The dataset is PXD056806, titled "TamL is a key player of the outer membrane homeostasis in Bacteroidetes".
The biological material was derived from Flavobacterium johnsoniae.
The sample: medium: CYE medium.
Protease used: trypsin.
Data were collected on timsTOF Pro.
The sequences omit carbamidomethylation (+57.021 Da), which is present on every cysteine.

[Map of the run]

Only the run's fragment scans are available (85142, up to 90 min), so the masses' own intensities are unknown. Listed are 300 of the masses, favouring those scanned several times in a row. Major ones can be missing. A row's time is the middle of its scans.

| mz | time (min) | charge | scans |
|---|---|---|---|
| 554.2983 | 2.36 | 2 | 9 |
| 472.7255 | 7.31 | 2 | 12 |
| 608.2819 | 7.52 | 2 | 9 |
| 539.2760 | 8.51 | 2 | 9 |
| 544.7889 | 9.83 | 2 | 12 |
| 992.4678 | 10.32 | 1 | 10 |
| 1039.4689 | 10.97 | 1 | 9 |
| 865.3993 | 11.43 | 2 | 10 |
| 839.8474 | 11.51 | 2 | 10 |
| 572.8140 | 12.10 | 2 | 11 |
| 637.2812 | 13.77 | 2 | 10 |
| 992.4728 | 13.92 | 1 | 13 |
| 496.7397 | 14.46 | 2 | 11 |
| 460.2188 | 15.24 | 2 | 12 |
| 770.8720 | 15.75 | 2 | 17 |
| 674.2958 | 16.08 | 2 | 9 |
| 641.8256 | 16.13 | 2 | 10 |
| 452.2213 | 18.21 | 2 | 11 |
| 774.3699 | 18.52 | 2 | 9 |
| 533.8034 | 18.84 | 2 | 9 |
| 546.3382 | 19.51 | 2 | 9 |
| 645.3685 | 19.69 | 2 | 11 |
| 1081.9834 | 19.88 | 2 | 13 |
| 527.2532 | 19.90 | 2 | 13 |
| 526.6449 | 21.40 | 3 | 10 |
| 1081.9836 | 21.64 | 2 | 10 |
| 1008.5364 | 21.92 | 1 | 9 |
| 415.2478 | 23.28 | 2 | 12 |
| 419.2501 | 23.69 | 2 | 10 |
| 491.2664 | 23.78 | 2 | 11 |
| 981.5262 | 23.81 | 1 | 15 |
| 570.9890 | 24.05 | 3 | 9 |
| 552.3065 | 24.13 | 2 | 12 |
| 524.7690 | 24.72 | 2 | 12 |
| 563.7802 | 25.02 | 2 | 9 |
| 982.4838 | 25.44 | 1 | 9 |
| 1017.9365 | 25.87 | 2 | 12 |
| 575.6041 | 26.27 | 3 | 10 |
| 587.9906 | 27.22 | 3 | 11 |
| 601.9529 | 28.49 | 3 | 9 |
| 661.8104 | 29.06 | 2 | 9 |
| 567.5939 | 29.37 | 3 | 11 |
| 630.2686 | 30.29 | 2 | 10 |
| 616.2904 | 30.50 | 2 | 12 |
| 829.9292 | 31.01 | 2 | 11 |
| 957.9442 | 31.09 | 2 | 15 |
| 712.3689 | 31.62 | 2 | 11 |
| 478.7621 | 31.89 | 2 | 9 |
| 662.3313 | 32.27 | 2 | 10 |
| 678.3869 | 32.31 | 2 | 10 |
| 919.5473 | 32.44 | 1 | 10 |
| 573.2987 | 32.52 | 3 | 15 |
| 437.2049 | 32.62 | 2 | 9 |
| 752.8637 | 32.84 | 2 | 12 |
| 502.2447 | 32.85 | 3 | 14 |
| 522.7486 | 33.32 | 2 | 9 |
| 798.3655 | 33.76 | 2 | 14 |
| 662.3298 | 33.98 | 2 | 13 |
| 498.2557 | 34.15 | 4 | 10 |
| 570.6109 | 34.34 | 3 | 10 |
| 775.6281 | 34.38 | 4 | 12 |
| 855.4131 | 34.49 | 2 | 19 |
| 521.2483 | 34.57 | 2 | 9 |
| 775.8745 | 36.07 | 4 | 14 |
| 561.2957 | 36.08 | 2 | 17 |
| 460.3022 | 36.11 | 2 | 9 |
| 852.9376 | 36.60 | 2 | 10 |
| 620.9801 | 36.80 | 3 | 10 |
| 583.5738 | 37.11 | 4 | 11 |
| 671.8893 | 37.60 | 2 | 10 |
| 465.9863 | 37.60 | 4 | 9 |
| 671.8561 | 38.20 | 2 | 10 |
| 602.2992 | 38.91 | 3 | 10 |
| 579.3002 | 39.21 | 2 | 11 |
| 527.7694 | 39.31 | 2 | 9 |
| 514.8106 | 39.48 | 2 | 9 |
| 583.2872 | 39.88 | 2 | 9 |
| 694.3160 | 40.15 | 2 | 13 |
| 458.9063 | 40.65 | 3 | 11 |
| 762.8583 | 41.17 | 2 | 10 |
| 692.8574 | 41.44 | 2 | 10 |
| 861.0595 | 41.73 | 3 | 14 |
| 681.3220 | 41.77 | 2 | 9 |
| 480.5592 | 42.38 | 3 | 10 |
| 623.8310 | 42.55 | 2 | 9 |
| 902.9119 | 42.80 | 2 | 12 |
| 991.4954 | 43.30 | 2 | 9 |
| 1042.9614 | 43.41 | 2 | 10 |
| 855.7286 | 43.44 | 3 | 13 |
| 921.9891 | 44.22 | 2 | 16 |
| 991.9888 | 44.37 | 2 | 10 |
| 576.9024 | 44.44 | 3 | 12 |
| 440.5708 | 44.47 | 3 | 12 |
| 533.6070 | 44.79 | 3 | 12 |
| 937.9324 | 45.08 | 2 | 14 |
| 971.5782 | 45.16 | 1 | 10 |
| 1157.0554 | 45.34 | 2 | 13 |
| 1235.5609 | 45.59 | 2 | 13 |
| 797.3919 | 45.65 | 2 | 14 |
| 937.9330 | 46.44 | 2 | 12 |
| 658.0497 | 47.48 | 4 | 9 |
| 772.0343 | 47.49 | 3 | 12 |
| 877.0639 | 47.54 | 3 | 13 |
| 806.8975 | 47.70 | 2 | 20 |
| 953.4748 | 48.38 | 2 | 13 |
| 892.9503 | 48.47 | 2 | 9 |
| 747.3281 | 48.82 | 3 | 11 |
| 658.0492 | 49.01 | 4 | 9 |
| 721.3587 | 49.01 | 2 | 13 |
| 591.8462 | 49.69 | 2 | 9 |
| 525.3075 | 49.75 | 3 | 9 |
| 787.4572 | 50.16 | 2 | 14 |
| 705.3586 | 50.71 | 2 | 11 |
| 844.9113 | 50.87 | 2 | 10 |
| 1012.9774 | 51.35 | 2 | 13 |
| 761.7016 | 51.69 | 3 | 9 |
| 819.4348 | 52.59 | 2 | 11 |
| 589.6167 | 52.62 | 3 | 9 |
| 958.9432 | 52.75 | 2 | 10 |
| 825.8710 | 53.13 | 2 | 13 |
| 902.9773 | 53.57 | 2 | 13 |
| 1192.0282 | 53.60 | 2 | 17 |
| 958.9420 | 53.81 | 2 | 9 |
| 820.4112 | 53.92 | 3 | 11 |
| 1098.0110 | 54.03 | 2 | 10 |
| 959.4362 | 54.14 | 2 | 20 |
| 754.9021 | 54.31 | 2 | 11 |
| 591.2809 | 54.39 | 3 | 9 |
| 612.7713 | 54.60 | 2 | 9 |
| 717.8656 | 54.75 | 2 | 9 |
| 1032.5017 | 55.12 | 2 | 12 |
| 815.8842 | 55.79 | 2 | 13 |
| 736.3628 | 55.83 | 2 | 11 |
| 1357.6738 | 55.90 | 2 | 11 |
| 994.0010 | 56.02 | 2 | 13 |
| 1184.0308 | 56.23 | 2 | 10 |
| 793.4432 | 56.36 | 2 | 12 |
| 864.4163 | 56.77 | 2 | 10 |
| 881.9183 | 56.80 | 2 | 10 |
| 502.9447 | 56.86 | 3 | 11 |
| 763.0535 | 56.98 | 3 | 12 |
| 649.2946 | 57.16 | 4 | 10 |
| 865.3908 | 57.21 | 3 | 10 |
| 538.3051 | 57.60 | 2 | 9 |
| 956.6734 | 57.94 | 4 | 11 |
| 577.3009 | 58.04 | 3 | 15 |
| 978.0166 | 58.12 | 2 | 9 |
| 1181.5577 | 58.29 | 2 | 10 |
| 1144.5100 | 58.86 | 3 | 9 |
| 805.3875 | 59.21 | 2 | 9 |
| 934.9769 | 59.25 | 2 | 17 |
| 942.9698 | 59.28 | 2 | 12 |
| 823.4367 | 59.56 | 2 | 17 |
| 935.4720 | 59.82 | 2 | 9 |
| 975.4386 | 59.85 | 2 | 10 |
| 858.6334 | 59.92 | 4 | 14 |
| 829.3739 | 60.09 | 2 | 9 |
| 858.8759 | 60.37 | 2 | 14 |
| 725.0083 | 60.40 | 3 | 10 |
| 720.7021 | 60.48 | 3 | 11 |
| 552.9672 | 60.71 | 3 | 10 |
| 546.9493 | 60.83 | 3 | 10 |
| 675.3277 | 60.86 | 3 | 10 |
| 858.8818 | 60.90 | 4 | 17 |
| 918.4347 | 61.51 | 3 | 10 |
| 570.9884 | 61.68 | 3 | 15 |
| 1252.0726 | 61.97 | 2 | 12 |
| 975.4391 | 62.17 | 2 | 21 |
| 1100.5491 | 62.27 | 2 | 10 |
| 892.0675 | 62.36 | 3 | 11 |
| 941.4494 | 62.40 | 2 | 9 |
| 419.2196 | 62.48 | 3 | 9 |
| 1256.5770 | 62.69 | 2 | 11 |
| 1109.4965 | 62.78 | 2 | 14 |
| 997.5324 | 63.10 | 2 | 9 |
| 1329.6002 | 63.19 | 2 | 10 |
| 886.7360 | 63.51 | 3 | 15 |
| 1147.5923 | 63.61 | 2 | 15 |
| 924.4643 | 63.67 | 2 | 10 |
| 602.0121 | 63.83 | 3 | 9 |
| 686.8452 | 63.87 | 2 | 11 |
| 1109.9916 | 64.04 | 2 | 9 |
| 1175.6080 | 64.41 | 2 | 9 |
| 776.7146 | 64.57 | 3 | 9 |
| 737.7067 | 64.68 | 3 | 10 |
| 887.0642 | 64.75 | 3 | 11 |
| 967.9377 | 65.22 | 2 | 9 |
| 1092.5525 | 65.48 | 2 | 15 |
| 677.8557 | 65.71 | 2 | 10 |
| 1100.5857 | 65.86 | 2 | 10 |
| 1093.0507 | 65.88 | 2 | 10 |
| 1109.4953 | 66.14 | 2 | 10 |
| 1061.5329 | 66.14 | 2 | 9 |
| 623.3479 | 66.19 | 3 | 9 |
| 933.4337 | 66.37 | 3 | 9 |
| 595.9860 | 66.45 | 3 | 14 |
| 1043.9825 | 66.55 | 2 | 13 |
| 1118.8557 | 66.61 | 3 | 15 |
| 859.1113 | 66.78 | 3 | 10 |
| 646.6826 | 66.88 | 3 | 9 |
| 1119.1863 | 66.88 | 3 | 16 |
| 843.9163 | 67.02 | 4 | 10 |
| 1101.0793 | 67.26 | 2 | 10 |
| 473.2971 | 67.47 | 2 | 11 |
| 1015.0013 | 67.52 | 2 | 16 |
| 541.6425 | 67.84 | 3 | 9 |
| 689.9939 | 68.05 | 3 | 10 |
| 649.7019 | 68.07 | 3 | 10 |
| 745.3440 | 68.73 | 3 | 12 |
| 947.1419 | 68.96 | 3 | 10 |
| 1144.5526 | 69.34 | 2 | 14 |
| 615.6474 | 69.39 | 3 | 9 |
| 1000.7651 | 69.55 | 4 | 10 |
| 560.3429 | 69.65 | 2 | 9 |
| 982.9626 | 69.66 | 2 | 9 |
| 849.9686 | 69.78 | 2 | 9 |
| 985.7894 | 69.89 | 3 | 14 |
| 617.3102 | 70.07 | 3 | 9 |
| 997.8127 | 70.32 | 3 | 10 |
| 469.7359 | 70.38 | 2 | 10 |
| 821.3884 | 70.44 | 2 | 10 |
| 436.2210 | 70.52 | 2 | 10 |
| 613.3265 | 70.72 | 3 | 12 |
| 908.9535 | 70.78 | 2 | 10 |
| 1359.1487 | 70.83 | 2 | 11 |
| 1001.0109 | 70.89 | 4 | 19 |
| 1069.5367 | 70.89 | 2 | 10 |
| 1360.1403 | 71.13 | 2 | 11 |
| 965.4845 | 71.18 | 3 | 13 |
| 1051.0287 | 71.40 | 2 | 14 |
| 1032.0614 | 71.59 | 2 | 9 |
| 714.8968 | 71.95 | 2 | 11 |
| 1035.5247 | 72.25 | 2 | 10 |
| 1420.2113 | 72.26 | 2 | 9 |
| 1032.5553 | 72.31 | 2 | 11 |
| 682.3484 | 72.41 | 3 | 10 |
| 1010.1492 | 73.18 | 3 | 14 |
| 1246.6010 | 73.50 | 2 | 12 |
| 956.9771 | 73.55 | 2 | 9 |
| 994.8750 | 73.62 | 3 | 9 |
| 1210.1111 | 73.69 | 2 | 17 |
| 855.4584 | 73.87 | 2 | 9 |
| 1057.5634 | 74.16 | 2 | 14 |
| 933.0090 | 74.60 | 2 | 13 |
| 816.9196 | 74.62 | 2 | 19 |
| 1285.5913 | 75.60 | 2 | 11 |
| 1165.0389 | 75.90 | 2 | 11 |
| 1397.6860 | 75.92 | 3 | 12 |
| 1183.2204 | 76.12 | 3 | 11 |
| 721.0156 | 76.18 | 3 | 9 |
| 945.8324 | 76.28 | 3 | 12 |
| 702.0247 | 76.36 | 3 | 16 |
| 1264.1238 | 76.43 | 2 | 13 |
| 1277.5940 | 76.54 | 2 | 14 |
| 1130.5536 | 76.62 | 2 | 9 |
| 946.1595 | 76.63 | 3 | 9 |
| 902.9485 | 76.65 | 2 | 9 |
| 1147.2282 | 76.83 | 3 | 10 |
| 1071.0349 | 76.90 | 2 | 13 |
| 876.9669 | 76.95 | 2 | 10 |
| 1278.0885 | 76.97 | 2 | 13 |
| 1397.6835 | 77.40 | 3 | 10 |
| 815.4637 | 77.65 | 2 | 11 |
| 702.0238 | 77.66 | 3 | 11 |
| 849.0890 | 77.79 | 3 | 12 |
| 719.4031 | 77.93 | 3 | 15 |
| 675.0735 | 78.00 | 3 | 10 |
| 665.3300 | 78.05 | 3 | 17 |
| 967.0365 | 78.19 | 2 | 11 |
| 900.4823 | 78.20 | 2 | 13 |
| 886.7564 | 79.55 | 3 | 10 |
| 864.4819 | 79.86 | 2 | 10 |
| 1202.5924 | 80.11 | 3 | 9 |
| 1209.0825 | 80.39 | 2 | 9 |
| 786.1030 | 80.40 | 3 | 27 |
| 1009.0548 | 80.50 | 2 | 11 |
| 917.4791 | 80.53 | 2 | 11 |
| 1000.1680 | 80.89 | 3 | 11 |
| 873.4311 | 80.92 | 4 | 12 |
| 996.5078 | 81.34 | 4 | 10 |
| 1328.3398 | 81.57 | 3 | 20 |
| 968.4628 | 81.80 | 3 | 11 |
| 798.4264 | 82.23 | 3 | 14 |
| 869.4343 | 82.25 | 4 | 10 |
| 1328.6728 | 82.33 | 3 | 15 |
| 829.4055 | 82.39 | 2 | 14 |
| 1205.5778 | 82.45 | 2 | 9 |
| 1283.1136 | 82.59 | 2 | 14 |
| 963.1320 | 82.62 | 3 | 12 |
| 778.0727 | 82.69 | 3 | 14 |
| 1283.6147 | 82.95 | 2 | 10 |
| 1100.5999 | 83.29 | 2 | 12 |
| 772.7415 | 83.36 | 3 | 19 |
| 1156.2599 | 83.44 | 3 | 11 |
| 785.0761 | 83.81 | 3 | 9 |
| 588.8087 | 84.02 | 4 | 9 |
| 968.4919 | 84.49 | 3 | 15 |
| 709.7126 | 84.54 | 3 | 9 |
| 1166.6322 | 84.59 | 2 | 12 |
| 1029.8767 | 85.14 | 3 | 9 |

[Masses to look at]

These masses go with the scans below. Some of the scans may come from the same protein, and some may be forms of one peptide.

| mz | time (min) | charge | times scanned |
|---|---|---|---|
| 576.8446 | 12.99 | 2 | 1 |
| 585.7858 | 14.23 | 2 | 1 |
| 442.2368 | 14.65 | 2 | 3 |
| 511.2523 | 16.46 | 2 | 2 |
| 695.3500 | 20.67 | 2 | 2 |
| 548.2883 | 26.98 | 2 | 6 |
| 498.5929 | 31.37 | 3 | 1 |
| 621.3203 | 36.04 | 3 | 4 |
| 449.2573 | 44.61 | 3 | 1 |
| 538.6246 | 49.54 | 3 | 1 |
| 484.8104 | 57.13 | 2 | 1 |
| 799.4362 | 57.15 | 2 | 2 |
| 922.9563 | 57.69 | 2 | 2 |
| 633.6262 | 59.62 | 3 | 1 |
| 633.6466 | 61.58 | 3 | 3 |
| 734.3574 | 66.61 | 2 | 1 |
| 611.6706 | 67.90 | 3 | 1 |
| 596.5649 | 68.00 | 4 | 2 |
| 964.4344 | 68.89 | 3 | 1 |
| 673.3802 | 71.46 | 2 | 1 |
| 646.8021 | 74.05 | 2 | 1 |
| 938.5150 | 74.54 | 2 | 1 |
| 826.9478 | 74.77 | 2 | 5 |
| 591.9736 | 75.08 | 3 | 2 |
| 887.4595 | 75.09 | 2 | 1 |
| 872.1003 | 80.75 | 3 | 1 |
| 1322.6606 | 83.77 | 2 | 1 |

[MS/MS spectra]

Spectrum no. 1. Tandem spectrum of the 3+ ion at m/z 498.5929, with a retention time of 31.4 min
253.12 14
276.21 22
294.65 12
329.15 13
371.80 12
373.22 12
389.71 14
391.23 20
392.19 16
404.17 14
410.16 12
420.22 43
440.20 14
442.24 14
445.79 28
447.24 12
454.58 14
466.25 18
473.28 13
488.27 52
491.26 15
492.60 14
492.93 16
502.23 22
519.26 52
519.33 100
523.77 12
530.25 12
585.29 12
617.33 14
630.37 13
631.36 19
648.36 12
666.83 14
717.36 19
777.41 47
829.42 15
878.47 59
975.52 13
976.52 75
Fragment ions:
- y4, 519.33
- y7, 878.47
- b5, 519.26
- y8(2+), 488.27
- y6, 777.41
- b5-NH3, 502.23
- b7, 717.36
- y5-NH3, 631.36
- a5, 491.26
- y5-H2O, 630.37
- y8, 975.52
- y5, 648.36
- y9(2+), 523.77
- internal PFK, 373.22
Leading candidate: DKGFAPTEEPFKK, probability 99%
Source protein: Leucine--tRNA ligase (leuS, A5FMG2)

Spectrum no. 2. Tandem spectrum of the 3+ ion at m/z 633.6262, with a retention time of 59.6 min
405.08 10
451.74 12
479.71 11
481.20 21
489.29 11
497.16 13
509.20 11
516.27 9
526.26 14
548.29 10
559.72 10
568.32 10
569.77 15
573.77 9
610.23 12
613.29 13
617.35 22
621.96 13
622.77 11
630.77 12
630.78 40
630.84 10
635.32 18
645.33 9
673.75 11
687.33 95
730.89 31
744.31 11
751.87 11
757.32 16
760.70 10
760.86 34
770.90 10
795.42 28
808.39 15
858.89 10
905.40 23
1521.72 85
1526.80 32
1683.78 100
Fragment ions:
- y13, 1683.78
- y11(2+), 687.33
- y10(2+), 630.78
- y12(2+), 760.86
- y5, 617.35
- y12-H2O(2+), 751.87
- b4-NH3, 509.20
- b9-NH3(2+), 559.72
Leading candidate: TNYFIDDEHFINQSR, probability 90%
Source protein: TonB-dependent receptor (Fjoh_4726, A5FAN6)

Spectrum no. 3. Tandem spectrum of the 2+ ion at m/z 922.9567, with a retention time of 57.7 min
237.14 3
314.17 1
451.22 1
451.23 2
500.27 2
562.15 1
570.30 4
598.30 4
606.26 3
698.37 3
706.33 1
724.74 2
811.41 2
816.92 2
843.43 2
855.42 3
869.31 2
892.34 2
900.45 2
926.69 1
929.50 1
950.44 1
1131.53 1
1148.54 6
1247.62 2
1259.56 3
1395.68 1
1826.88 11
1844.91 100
Fragment ions:
- prec, 1844.91
- y10, 1148.54
- b5, 598.30
- a5, 570.30
- b11-H2O(2+), 606.26
- b4, 451.23
- y11, 1247.62
- b7, 811.41
- y10-NH3, 1131.53
- b3, 314.17
Leading candidate: VDVHFVNSSDELNIEK, probability 90%
Source protein: Leucine--tRNA ligase (leuS, A5FMG2)

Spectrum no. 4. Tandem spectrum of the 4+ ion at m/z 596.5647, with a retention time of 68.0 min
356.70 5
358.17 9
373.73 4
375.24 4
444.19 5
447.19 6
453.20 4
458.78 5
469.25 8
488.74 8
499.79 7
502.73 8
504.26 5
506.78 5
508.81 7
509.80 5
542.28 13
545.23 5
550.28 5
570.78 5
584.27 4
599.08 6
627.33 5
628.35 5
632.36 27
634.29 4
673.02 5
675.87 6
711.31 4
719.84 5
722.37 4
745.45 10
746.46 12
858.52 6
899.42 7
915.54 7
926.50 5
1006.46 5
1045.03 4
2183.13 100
Fragment ions:
- y19, 2183.13
- y5, 632.36
- y6, 745.45
- y9(2+), 508.81
- y8, 915.54
- internal PAYD, 447.19
- y7, 858.52
- y16(2+), 926.50
Leading candidate: VTPAYDSQKDVYTGLLEDLKK, probability 90%
Source protein: RagB/SusD domain protein (Fjoh_4499, A5FBC2)

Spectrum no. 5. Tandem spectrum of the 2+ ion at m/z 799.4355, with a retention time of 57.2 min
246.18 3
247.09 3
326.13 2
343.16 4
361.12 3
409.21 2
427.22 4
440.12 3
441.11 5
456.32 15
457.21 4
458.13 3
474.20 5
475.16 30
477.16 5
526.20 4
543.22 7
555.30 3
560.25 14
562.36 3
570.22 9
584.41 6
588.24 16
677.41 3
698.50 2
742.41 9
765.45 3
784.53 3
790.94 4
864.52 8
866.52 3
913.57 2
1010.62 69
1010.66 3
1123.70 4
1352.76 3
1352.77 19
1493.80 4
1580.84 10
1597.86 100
Fragment ions:
- prec, 1597.86
- y9, 1010.62
- b4, 475.16
- y12, 1352.77
- b5, 588.24
- y4, 456.32
- a5, 560.25
- y13(2+), 742.41
- y5, 584.41
- internal MNDL, 474.20
- y10, 1123.70
- internal NDL, 343.16
- internal LPES, 427.22
- y2, 246.18
- internal MND, 361.12
- b4-NH3, 458.13
- y10(2+), 562.36
- y7, 784.53
- y8, 913.57
Leading candidate: NMNDLPESIKPIVK, probability 99%
Source protein: ATP synthase subunit alpha (atpA, A5FL34)

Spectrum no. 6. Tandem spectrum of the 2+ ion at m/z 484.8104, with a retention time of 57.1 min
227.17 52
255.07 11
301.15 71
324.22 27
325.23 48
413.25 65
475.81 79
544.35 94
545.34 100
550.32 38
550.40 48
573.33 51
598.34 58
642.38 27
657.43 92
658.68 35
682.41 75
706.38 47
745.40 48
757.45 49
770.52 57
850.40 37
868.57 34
Fragment ions:
- y5, 544.35
- y6, 657.43
- prec-H2O(2+), 475.81
- y3-NH3, 301.15
- y4-H2O, 413.25
- y7, 770.52
- internal PLILI, 550.40
Leading candidate: TPLILINGK, probability 90%
Source protein: TonB-dependent receptor (Fjoh_4726, A5FAN6)

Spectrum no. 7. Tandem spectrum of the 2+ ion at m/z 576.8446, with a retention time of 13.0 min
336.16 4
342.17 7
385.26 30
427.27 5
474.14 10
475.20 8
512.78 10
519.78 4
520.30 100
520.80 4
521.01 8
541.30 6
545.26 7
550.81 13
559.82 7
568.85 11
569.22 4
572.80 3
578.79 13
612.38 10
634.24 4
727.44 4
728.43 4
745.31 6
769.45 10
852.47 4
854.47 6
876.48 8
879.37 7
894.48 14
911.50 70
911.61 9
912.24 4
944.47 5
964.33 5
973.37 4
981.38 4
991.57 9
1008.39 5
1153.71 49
Fragment ions:
- y9(2+), 520.30
- y8, 911.50
- y3, 385.26
- y8-NH3, 894.48
- y5, 612.38
- y7, 854.47
- b4, 427.27
Leading candidate: IKGQNVQPIR, probability 99%
Source protein: Leucine--tRNA ligase (leuS, A5FMG2)

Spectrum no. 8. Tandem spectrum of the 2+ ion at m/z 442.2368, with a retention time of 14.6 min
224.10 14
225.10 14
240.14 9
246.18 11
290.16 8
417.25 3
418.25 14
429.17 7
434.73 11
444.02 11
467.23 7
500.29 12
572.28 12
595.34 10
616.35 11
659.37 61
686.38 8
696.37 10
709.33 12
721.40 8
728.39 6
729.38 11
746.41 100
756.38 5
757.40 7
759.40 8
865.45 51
Fragment ions:
- y6, 746.41
- y5, 659.37
- b2, 225.10
- y6-NH3, 729.38
- b4, 467.23
- y6-H2O, 728.39
- y3, 417.25
Leading candidate: HSLELER, probability 95%
Source protein: TonB-dependent receptor (Fjoh_4726, A5FAN6)

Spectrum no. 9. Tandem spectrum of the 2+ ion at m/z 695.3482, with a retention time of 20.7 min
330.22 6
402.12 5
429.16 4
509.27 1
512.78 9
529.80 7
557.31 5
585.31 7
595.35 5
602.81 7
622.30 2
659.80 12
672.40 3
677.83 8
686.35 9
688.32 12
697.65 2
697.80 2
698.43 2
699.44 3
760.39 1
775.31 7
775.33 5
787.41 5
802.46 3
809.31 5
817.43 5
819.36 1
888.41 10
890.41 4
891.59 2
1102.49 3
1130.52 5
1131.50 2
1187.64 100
Fragment ions:
- y10, 1187.64
- b8, 888.41
- prec-H2O(2+), 686.35
- y10-H2O(2+), 585.31
- y9(2+), 529.80
- b10, 1130.52
- b7, 775.33
- y6, 672.40
- b11(2+), 622.30
Leading candidate: SDERTEGLQNLK, probability 99%
Source protein: TonB-dependent receptor (Fjoh_4726, A5FAN6)

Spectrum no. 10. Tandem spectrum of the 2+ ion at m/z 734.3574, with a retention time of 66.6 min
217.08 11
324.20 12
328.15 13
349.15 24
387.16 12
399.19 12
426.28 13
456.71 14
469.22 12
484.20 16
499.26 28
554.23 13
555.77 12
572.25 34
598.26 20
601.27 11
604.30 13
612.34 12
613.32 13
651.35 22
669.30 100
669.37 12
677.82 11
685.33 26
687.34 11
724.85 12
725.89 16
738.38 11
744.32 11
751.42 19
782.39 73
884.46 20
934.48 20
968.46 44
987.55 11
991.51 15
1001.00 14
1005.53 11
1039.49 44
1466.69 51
Fragment ions:
- b3, 349.15
Leading candidate: NYAPIGDTFWQR, probability 60%; alternatively other, probability 40%
Source protein: TonB-dependent receptor (Fjoh_4726, A5FAN6), if the peptide is right

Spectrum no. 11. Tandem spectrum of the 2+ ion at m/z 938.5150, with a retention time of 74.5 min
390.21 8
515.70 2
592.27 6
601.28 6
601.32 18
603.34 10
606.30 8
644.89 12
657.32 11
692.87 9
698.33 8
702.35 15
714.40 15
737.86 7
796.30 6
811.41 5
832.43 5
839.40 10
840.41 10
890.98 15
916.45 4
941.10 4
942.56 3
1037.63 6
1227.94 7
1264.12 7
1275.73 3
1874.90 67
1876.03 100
Fragment ions:
- y5, 601.32
- y6, 714.40
- b7, 839.40
- y9, 1037.63
- a7, 811.41
- b11, 1275.73
Leading candidate: MIDTQHLPIILPEVEK, probability 60%; alternatively other, probability 40%
Source protein: Leucine--tRNA ligase (leuS, A5FMG2), if the peptide is right

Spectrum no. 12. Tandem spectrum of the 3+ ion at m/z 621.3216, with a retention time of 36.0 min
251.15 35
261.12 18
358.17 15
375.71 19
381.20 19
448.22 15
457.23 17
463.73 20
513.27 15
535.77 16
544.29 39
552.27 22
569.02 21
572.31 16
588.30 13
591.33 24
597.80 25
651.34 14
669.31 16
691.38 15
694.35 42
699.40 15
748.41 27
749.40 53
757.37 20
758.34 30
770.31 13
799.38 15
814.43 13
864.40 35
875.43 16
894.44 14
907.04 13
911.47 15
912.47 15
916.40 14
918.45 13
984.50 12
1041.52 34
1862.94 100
Fragment ions:
- b6, 694.35
- b2, 251.15
- y7, 748.41
- b10-NH3(2+), 597.80
- y5, 552.27
- y8, 911.47
- y8+i, 912.47
- y4-NH3, 448.22
- y8-NH3, 894.44
- y6, 651.34
Leading candidate: HLVETNKEYPVSFNGK, probability 90%
Source protein: Leucine--tRNA ligase (leuS, A5FMG2)

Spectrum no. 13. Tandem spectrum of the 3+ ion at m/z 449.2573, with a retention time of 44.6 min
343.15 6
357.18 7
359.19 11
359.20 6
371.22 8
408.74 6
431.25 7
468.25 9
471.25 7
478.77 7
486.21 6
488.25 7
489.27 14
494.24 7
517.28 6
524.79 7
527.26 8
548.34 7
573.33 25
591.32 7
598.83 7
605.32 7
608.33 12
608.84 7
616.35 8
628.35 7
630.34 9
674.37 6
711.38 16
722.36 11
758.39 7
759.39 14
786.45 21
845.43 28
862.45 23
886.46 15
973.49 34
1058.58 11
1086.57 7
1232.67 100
Fragment ions:
- y11, 1232.67
- b9, 973.49
- y10(2+), 573.33
- y11-NH3(2+), 608.33
- b10, 1086.57
Leading candidate: LSSIINTDELLK, probability 60%; alternatively other, probability 40%
Source protein: Thiosulfate/3-mercaptopyruvate sulfurtransferase (SAMN05444388_10433, A0A1M5M3I5), if the peptide is right

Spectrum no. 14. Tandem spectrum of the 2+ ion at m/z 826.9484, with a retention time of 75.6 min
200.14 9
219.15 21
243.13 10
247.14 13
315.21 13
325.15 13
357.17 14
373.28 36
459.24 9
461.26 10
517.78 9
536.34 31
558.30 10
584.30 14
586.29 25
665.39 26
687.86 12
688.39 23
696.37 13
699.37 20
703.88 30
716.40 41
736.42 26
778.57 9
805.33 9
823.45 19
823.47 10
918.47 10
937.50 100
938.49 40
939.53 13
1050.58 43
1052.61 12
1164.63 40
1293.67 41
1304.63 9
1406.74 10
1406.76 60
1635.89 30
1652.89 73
Fragment ions:
- y8, 937.50
- prec, 1652.89
- y12, 1406.76
- y9, 1050.58
- b6, 716.40
- y11, 1293.67
- y10, 1164.63
- y3, 373.28
- y4, 536.34
- y12(2+), 703.88
- y5, 665.39
- y6, 736.42
- b5-NH3, 586.29
- a2, 219.15
- b6-NH3, 699.37
- y7, 823.45
- b2, 247.14
- internal LE, 243.13
Leading candidate: FVLENINSAEYILK, probability 99%
Source protein: TonB-dependent receptor (Fjoh_4726, A5FAN6)

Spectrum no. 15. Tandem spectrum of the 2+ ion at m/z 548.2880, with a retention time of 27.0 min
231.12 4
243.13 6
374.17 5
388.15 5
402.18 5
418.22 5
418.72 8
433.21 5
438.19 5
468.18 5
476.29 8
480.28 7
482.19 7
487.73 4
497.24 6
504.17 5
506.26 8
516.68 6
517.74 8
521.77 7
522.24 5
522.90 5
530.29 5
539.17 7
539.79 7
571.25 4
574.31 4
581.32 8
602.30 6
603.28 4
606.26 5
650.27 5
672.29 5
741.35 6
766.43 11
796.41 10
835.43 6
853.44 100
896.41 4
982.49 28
Fragment ions:
- y8, 853.44
- y9, 982.49
- y7, 796.41
- y5, 581.32
- y4, 480.28
- y8-H2O, 835.43
- y8-H2O(2+), 418.22
Leading candidate: LEGTNTFVSK, probability 99%
Source protein: Leucine--tRNA ligase (leuS, A5FMG2)

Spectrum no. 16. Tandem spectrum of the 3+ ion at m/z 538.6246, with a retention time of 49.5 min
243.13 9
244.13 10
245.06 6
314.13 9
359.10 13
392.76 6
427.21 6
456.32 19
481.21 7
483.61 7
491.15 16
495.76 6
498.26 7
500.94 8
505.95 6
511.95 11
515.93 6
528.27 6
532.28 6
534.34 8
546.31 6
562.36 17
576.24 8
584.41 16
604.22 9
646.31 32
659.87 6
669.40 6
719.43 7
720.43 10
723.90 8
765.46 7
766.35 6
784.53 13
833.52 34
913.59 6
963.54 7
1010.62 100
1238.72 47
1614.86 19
Relative to scan 5, the neutral mass is about 16.00 Da heavier. Shared peaks include that scan's y4, y5, y7, y9 and y10(2+). Shifted by that mass: that scan's b4 to 491.15.
Fragment ions:
- y9, 1010.62
- y4, 456.32
- y10(2+), 562.36
- b4, 491.15
- y5, 584.41
- y7, 784.53
- b3-NH3, 359.10
- internal PES, 314.13
- internal LPES, 427.21
- b2-NH3, 245.06
Leading candidate: NM(ox)NDLPESIKPIVK, probability 99%
Source protein: ATP synthase subunit alpha (atpA, A5FL34)

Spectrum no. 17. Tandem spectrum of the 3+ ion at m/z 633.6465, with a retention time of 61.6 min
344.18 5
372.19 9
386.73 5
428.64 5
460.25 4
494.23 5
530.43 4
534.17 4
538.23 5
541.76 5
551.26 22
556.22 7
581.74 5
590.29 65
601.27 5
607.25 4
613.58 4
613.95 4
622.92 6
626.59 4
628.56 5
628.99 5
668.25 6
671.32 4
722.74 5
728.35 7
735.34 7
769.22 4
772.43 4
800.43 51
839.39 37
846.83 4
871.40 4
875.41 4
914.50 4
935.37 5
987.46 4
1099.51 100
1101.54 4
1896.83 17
Fragment ions: none
Leading candidate: none found

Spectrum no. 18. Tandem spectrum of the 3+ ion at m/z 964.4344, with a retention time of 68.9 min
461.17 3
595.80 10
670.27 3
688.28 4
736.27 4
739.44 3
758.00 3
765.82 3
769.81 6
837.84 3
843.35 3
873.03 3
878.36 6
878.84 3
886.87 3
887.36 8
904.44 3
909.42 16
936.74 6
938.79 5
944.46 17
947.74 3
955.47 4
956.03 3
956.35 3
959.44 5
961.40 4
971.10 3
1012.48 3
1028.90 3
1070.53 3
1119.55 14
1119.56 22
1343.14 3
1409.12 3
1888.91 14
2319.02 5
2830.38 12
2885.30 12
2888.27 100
Fragment ions:
- y9, 1119.56
- y7, 909.42
- y10(2+), 595.80
- b15-NH3(2+), 878.36
- b13(2+), 769.81
- y19, 2319.02
- b6, 688.28
- b6-H2O, 670.27
- b15(2+), 886.87
Leading candidate: ENTDIDTDNYDKNYAPIGDTFWQR, probability 90%
Source protein: TonB-dependent receptor (Fjoh_4726, A5FAN6)

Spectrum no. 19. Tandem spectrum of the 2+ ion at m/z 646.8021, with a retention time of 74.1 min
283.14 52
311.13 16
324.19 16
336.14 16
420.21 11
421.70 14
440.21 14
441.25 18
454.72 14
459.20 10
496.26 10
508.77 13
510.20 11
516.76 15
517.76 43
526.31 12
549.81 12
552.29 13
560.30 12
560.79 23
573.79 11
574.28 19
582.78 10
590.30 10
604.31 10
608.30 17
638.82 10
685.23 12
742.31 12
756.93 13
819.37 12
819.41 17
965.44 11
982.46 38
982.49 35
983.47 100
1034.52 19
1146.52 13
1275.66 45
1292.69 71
Fragment ions:
- a2, 283.14
- y7, 982.46
- y6, 819.41
- y7-NH3, 965.44
Leading candidate: YFYWSRNEK, probability 55%; alternatively other, probability 45%
Source protein: Peptidase family S9, prolyl oligopeptidase active site domain protein (Fjoh_3558, A5FDZ3), if the peptide is right

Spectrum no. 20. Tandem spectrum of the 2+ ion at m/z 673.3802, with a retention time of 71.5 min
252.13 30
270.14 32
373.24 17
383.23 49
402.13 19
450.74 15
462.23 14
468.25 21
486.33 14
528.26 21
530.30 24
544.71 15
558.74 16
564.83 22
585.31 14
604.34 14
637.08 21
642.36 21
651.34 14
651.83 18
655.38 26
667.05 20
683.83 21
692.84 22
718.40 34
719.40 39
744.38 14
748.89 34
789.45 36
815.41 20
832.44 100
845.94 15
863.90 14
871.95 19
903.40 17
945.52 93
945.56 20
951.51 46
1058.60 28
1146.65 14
Fragment ions:
- y7, 832.44
- y8, 945.52
- b4-H2O, 383.23
- y6, 718.40
- b3-H2O, 270.14
- y9, 1058.60
- y7-NH3, 815.41
Leading candidate: LSSIINTDELLK, probability 90%
Source protein: Thiosulfate/3-mercaptopyruvate sulfurtransferase (SAMN05444388_10433, A0A1M5M3I5)

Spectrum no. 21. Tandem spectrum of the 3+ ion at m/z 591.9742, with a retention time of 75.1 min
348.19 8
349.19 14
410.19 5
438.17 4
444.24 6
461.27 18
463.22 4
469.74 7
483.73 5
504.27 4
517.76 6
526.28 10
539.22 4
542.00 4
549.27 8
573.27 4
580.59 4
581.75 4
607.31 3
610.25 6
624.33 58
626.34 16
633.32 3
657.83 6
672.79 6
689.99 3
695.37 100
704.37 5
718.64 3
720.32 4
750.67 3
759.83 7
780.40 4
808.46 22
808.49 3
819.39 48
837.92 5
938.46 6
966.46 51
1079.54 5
Fragment ions:
- y6, 695.37
- y5, 624.33
- b8, 966.46
- b7, 819.39
- y7, 808.46
- y4, 461.27
- y3, 348.19
- y4-NH3, 444.24
- a8, 938.46
- b7(2+), 410.19
- b6, 704.37
- y14(2+), 837.92
- b8(2+), 483.73
- b9, 1079.54
- b4, 504.27
- b5, 633.32
- y5-NH3, 607.31
Leading candidate: VKEFEADFLAYLNSK, probability 99%
Source protein: ATP synthase subunit alpha (atpA, A5FL34)

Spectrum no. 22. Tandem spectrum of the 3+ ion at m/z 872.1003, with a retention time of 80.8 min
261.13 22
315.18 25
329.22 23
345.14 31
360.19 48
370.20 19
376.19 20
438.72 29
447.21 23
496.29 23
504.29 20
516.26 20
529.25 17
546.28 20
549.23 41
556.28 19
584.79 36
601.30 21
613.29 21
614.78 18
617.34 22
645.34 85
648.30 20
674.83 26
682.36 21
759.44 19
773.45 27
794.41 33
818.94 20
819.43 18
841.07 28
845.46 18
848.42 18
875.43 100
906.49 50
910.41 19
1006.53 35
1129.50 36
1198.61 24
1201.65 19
Fragment ions:
- b5, 549.23
- y10, 1006.53
- b3, 345.14
- b6, 648.30
Leading candidate: TNEGFVFNAVSNISQTGGTAIDMLK, probability 60%; alternatively other, probability 40%
Source protein: TonB-dependent receptor (Fjoh_4726, A5FAN6), if the peptide is right

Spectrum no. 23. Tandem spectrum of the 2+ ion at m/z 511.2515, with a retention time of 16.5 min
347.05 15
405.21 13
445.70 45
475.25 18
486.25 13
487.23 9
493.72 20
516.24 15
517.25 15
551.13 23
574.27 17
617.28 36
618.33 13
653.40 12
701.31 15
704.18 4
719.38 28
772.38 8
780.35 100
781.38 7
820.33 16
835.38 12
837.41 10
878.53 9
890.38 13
Fragment ions:
- y6, 780.35
- y7-H2O(2+), 445.70
- y5, 617.28
- y4, 516.24
- b3, 405.21
Leading candidate: IQYTEPDR, probability 90%
Source protein: RagB/SusD domain protein (Fjoh_4499, A5FBC2)

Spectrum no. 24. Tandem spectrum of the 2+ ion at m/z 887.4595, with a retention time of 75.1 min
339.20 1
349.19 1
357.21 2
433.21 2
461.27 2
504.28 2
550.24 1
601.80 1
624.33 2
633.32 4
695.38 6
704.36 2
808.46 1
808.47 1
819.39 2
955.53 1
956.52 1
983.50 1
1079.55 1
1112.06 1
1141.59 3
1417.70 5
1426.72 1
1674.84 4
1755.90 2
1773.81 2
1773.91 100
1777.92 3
Same neutral mass as scan 21, in a different charge state and at about the same time. Recurring here: scan 21's b5, b6, b7, b9, y4, y5, y6 and y7.
Fragment ions:
- prec, 1773.91
- y6, 695.38
- y12, 1417.70
- b5, 633.32
- y14, 1674.84
- y10, 1141.59
- y4, 461.27
- y5, 624.33
- b3, 357.21
- b4, 504.28
- b7, 819.39
- b6, 704.36
- y7, 808.46
- b9, 1079.55
- b3-H2O, 339.20
- b12, 1426.72
- y8, 955.53
Leading candidate: VKEFEADFLAYLNSK, probability 99%
Source protein: ATP synthase subunit alpha (atpA, A5FL34)

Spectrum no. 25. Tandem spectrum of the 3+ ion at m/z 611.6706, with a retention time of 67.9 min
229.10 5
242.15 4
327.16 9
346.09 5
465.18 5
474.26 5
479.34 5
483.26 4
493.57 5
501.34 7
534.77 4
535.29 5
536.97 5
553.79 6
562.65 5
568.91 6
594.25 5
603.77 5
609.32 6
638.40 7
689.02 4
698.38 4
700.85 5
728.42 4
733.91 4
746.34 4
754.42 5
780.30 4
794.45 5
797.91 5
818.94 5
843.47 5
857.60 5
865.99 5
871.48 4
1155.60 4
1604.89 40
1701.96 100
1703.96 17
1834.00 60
Fragment ions:
- y15, 1701.96
- y14, 1604.89
- y4, 501.34
- y5, 638.40
- b2, 229.10
- y13(2+), 754.42
- y14-NH3(2+), 794.45
Leading candidate: MPPLKLDDDAVHLLQK, probability 90%
Source protein: Regulatory protein, Fis family (SAMN05444388_10148, A0A1M5FQ55)

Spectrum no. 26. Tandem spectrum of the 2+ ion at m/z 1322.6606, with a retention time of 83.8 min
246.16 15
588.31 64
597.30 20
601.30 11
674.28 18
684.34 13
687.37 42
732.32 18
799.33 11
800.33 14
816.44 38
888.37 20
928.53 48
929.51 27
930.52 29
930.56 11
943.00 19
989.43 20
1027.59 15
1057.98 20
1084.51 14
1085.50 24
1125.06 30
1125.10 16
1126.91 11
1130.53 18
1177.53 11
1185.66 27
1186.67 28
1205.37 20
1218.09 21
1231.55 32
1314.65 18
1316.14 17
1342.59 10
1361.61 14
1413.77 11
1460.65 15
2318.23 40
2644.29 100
Fragment ions:
- prec, 2644.29
- y6, 588.31
- y9, 928.53
- y7, 687.37
- b12, 1231.55
- y12+i, 1186.67
- y12, 1185.66
- b11-NH3, 1085.50
- b9, 888.37
- b10, 989.43
- y19(2+), 943.00
- y10, 1027.59
- y2, 246.16
- b11-H2O, 1084.51
- b8-H2O, 799.33
- y14, 1413.77
- b13-H2O, 1342.59
Leading candidate: (pyro)-QVEGFESGATLEEVGTVLQVGDGIAR, probability 90%
Source protein: ATP synthase subunit alpha (atpA, A5FL34)

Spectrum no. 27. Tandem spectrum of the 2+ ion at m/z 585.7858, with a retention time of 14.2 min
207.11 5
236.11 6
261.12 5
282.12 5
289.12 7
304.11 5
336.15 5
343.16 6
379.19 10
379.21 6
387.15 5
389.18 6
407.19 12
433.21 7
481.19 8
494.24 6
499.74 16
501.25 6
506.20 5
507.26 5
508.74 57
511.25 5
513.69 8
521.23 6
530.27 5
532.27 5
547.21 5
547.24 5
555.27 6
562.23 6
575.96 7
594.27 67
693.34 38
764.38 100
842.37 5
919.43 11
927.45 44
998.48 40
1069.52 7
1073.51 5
Fragment ions:
- y8, 764.38
- y6, 594.27
- y9, 927.45
- y10, 998.48
- y7, 693.34
- y10(2+), 499.74
- b4, 407.19
- y6-NH3(2+), 289.12
- y11, 1069.52
- b4-H2O, 389.18
- internal TDS, 304.11
Leading candidate: TAAYAVTDSSGK, probability 99%
Source protein: TonB-dependent receptor (Fjoh_4726, A5FAN6)

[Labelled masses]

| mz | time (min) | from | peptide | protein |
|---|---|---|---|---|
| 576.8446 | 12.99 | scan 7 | IKGQNVQPIR | leuS |
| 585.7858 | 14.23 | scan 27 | TAAYAVTDSSGK | TonB-dependent receptor (A5FAN6) |
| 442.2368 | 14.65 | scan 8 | HSLELER | TonB-dependent receptor (A5FAN6) |
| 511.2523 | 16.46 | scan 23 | IQYTEPDR | RagB/SusD domain protein (A5FBC2) |
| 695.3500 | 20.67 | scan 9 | SDERTEGLQNLK | TonB-dependent receptor (A5FAN6) |
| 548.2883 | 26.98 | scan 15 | LEGTNTFVSK | leuS |
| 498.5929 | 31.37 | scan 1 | DKGFAPTEEPFKK | leuS |
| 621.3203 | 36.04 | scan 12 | HLVETNKEYPVSFNGK | leuS |
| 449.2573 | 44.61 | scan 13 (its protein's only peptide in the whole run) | LSSIINTDELLK (uncertain) | Thiosulfate/3-mercaptopyruvate sulfurtransferase (A0A1M5M3I5), if the peptide is right (rests on one peptide) |
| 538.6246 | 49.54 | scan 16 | NM(ox)NDLPESIKPIVK | atpA |
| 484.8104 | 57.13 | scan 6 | TPLILINGK | TonB-dependent receptor (A5FAN6) |
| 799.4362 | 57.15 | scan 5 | NMNDLPESIKPIVK | atpA |
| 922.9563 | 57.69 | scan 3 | VDVHFVNSSDELNIEK | leuS |
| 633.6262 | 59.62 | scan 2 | TNYFIDDEHFINQSR | TonB-dependent receptor (A5FAN6) |
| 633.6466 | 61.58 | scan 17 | unlabelled | - |
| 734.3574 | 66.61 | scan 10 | NYAPIGDTFWQR (uncertain) | TonB-dependent receptor (A5FAN6), if the peptide is right |
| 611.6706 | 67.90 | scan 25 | MPPLKLDDDAVHLLQK | Regulatory protein, Fis family (A0A1M5FQ55) |
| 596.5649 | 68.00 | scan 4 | VTPAYDSQKDVYTGLLEDLKK | RagB/SusD domain protein (A5FBC2) |
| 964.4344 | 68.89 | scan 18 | ENTDIDTDNYDKNYAPIGDTFWQR | TonB-dependent receptor (A5FAN6) |
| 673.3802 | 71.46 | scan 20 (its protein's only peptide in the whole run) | LSSIINTDELLK | Thiosulfate/3-mercaptopyruvate sulfurtransferase (A0A1M5M3I5) (rests on one peptide) |
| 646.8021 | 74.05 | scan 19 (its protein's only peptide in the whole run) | YFYWSRNEK (uncertain) | Peptidase family S9, prolyl oligopeptidase active site domain protein (A5FDZ3), if the peptide is right (rests on one peptide) |
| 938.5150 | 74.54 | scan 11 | MIDTQHLPIILPEVEK (uncertain) | leuS, if the peptide is right |
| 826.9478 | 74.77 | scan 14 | FVLENINSAEYILK | TonB-dependent receptor (A5FAN6) |
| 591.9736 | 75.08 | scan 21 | VKEFEADFLAYLNSK | atpA |
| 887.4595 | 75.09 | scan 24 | VKEFEADFLAYLNSK | atpA |
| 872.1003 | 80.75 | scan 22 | TNEGFVFNAVSNISQTGGTAIDMLK (uncertain) | TonB-dependent receptor (A5FAN6), if the peptide is right |
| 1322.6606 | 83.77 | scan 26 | (pyro)-QVEGFESGATLEEVGTVLQVGDGIAR | atpA |

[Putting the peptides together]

- Scans 1, 3, 7, 12 and 15: 5 peptides of Leucine--tRNA ligase (leuS, A5FMG2). These scans cover residues 634-646, 663-672, 675-700 and 889-904 of its 954 residues. Scan 11 may belong here too.
- Scans 2, 6, 8, 9, 14, 18 and 27: 7 peptides of TonB-dependent receptor (Fjoh_4726, A5FAN6). These scans cover residues 56-81, 173-181, 281-307, 355-361 and 395-418 of its 803 residues. Scans 10 and 22 may belong here too.
- Scans 4 and 23: 2 peptides of RagB/SusD domain protein (Fjoh_4499, A5FBC2). These scans cover residues 72-79 and 148-168 of its 474 residues.
- Scans 5, 16, 21, 24 and 26: 3 peptides of ATP synthase subunit alpha (atpA, A5FL34). These scans cover residues 16-41, 320-333 and 478-492 of its 525 residues.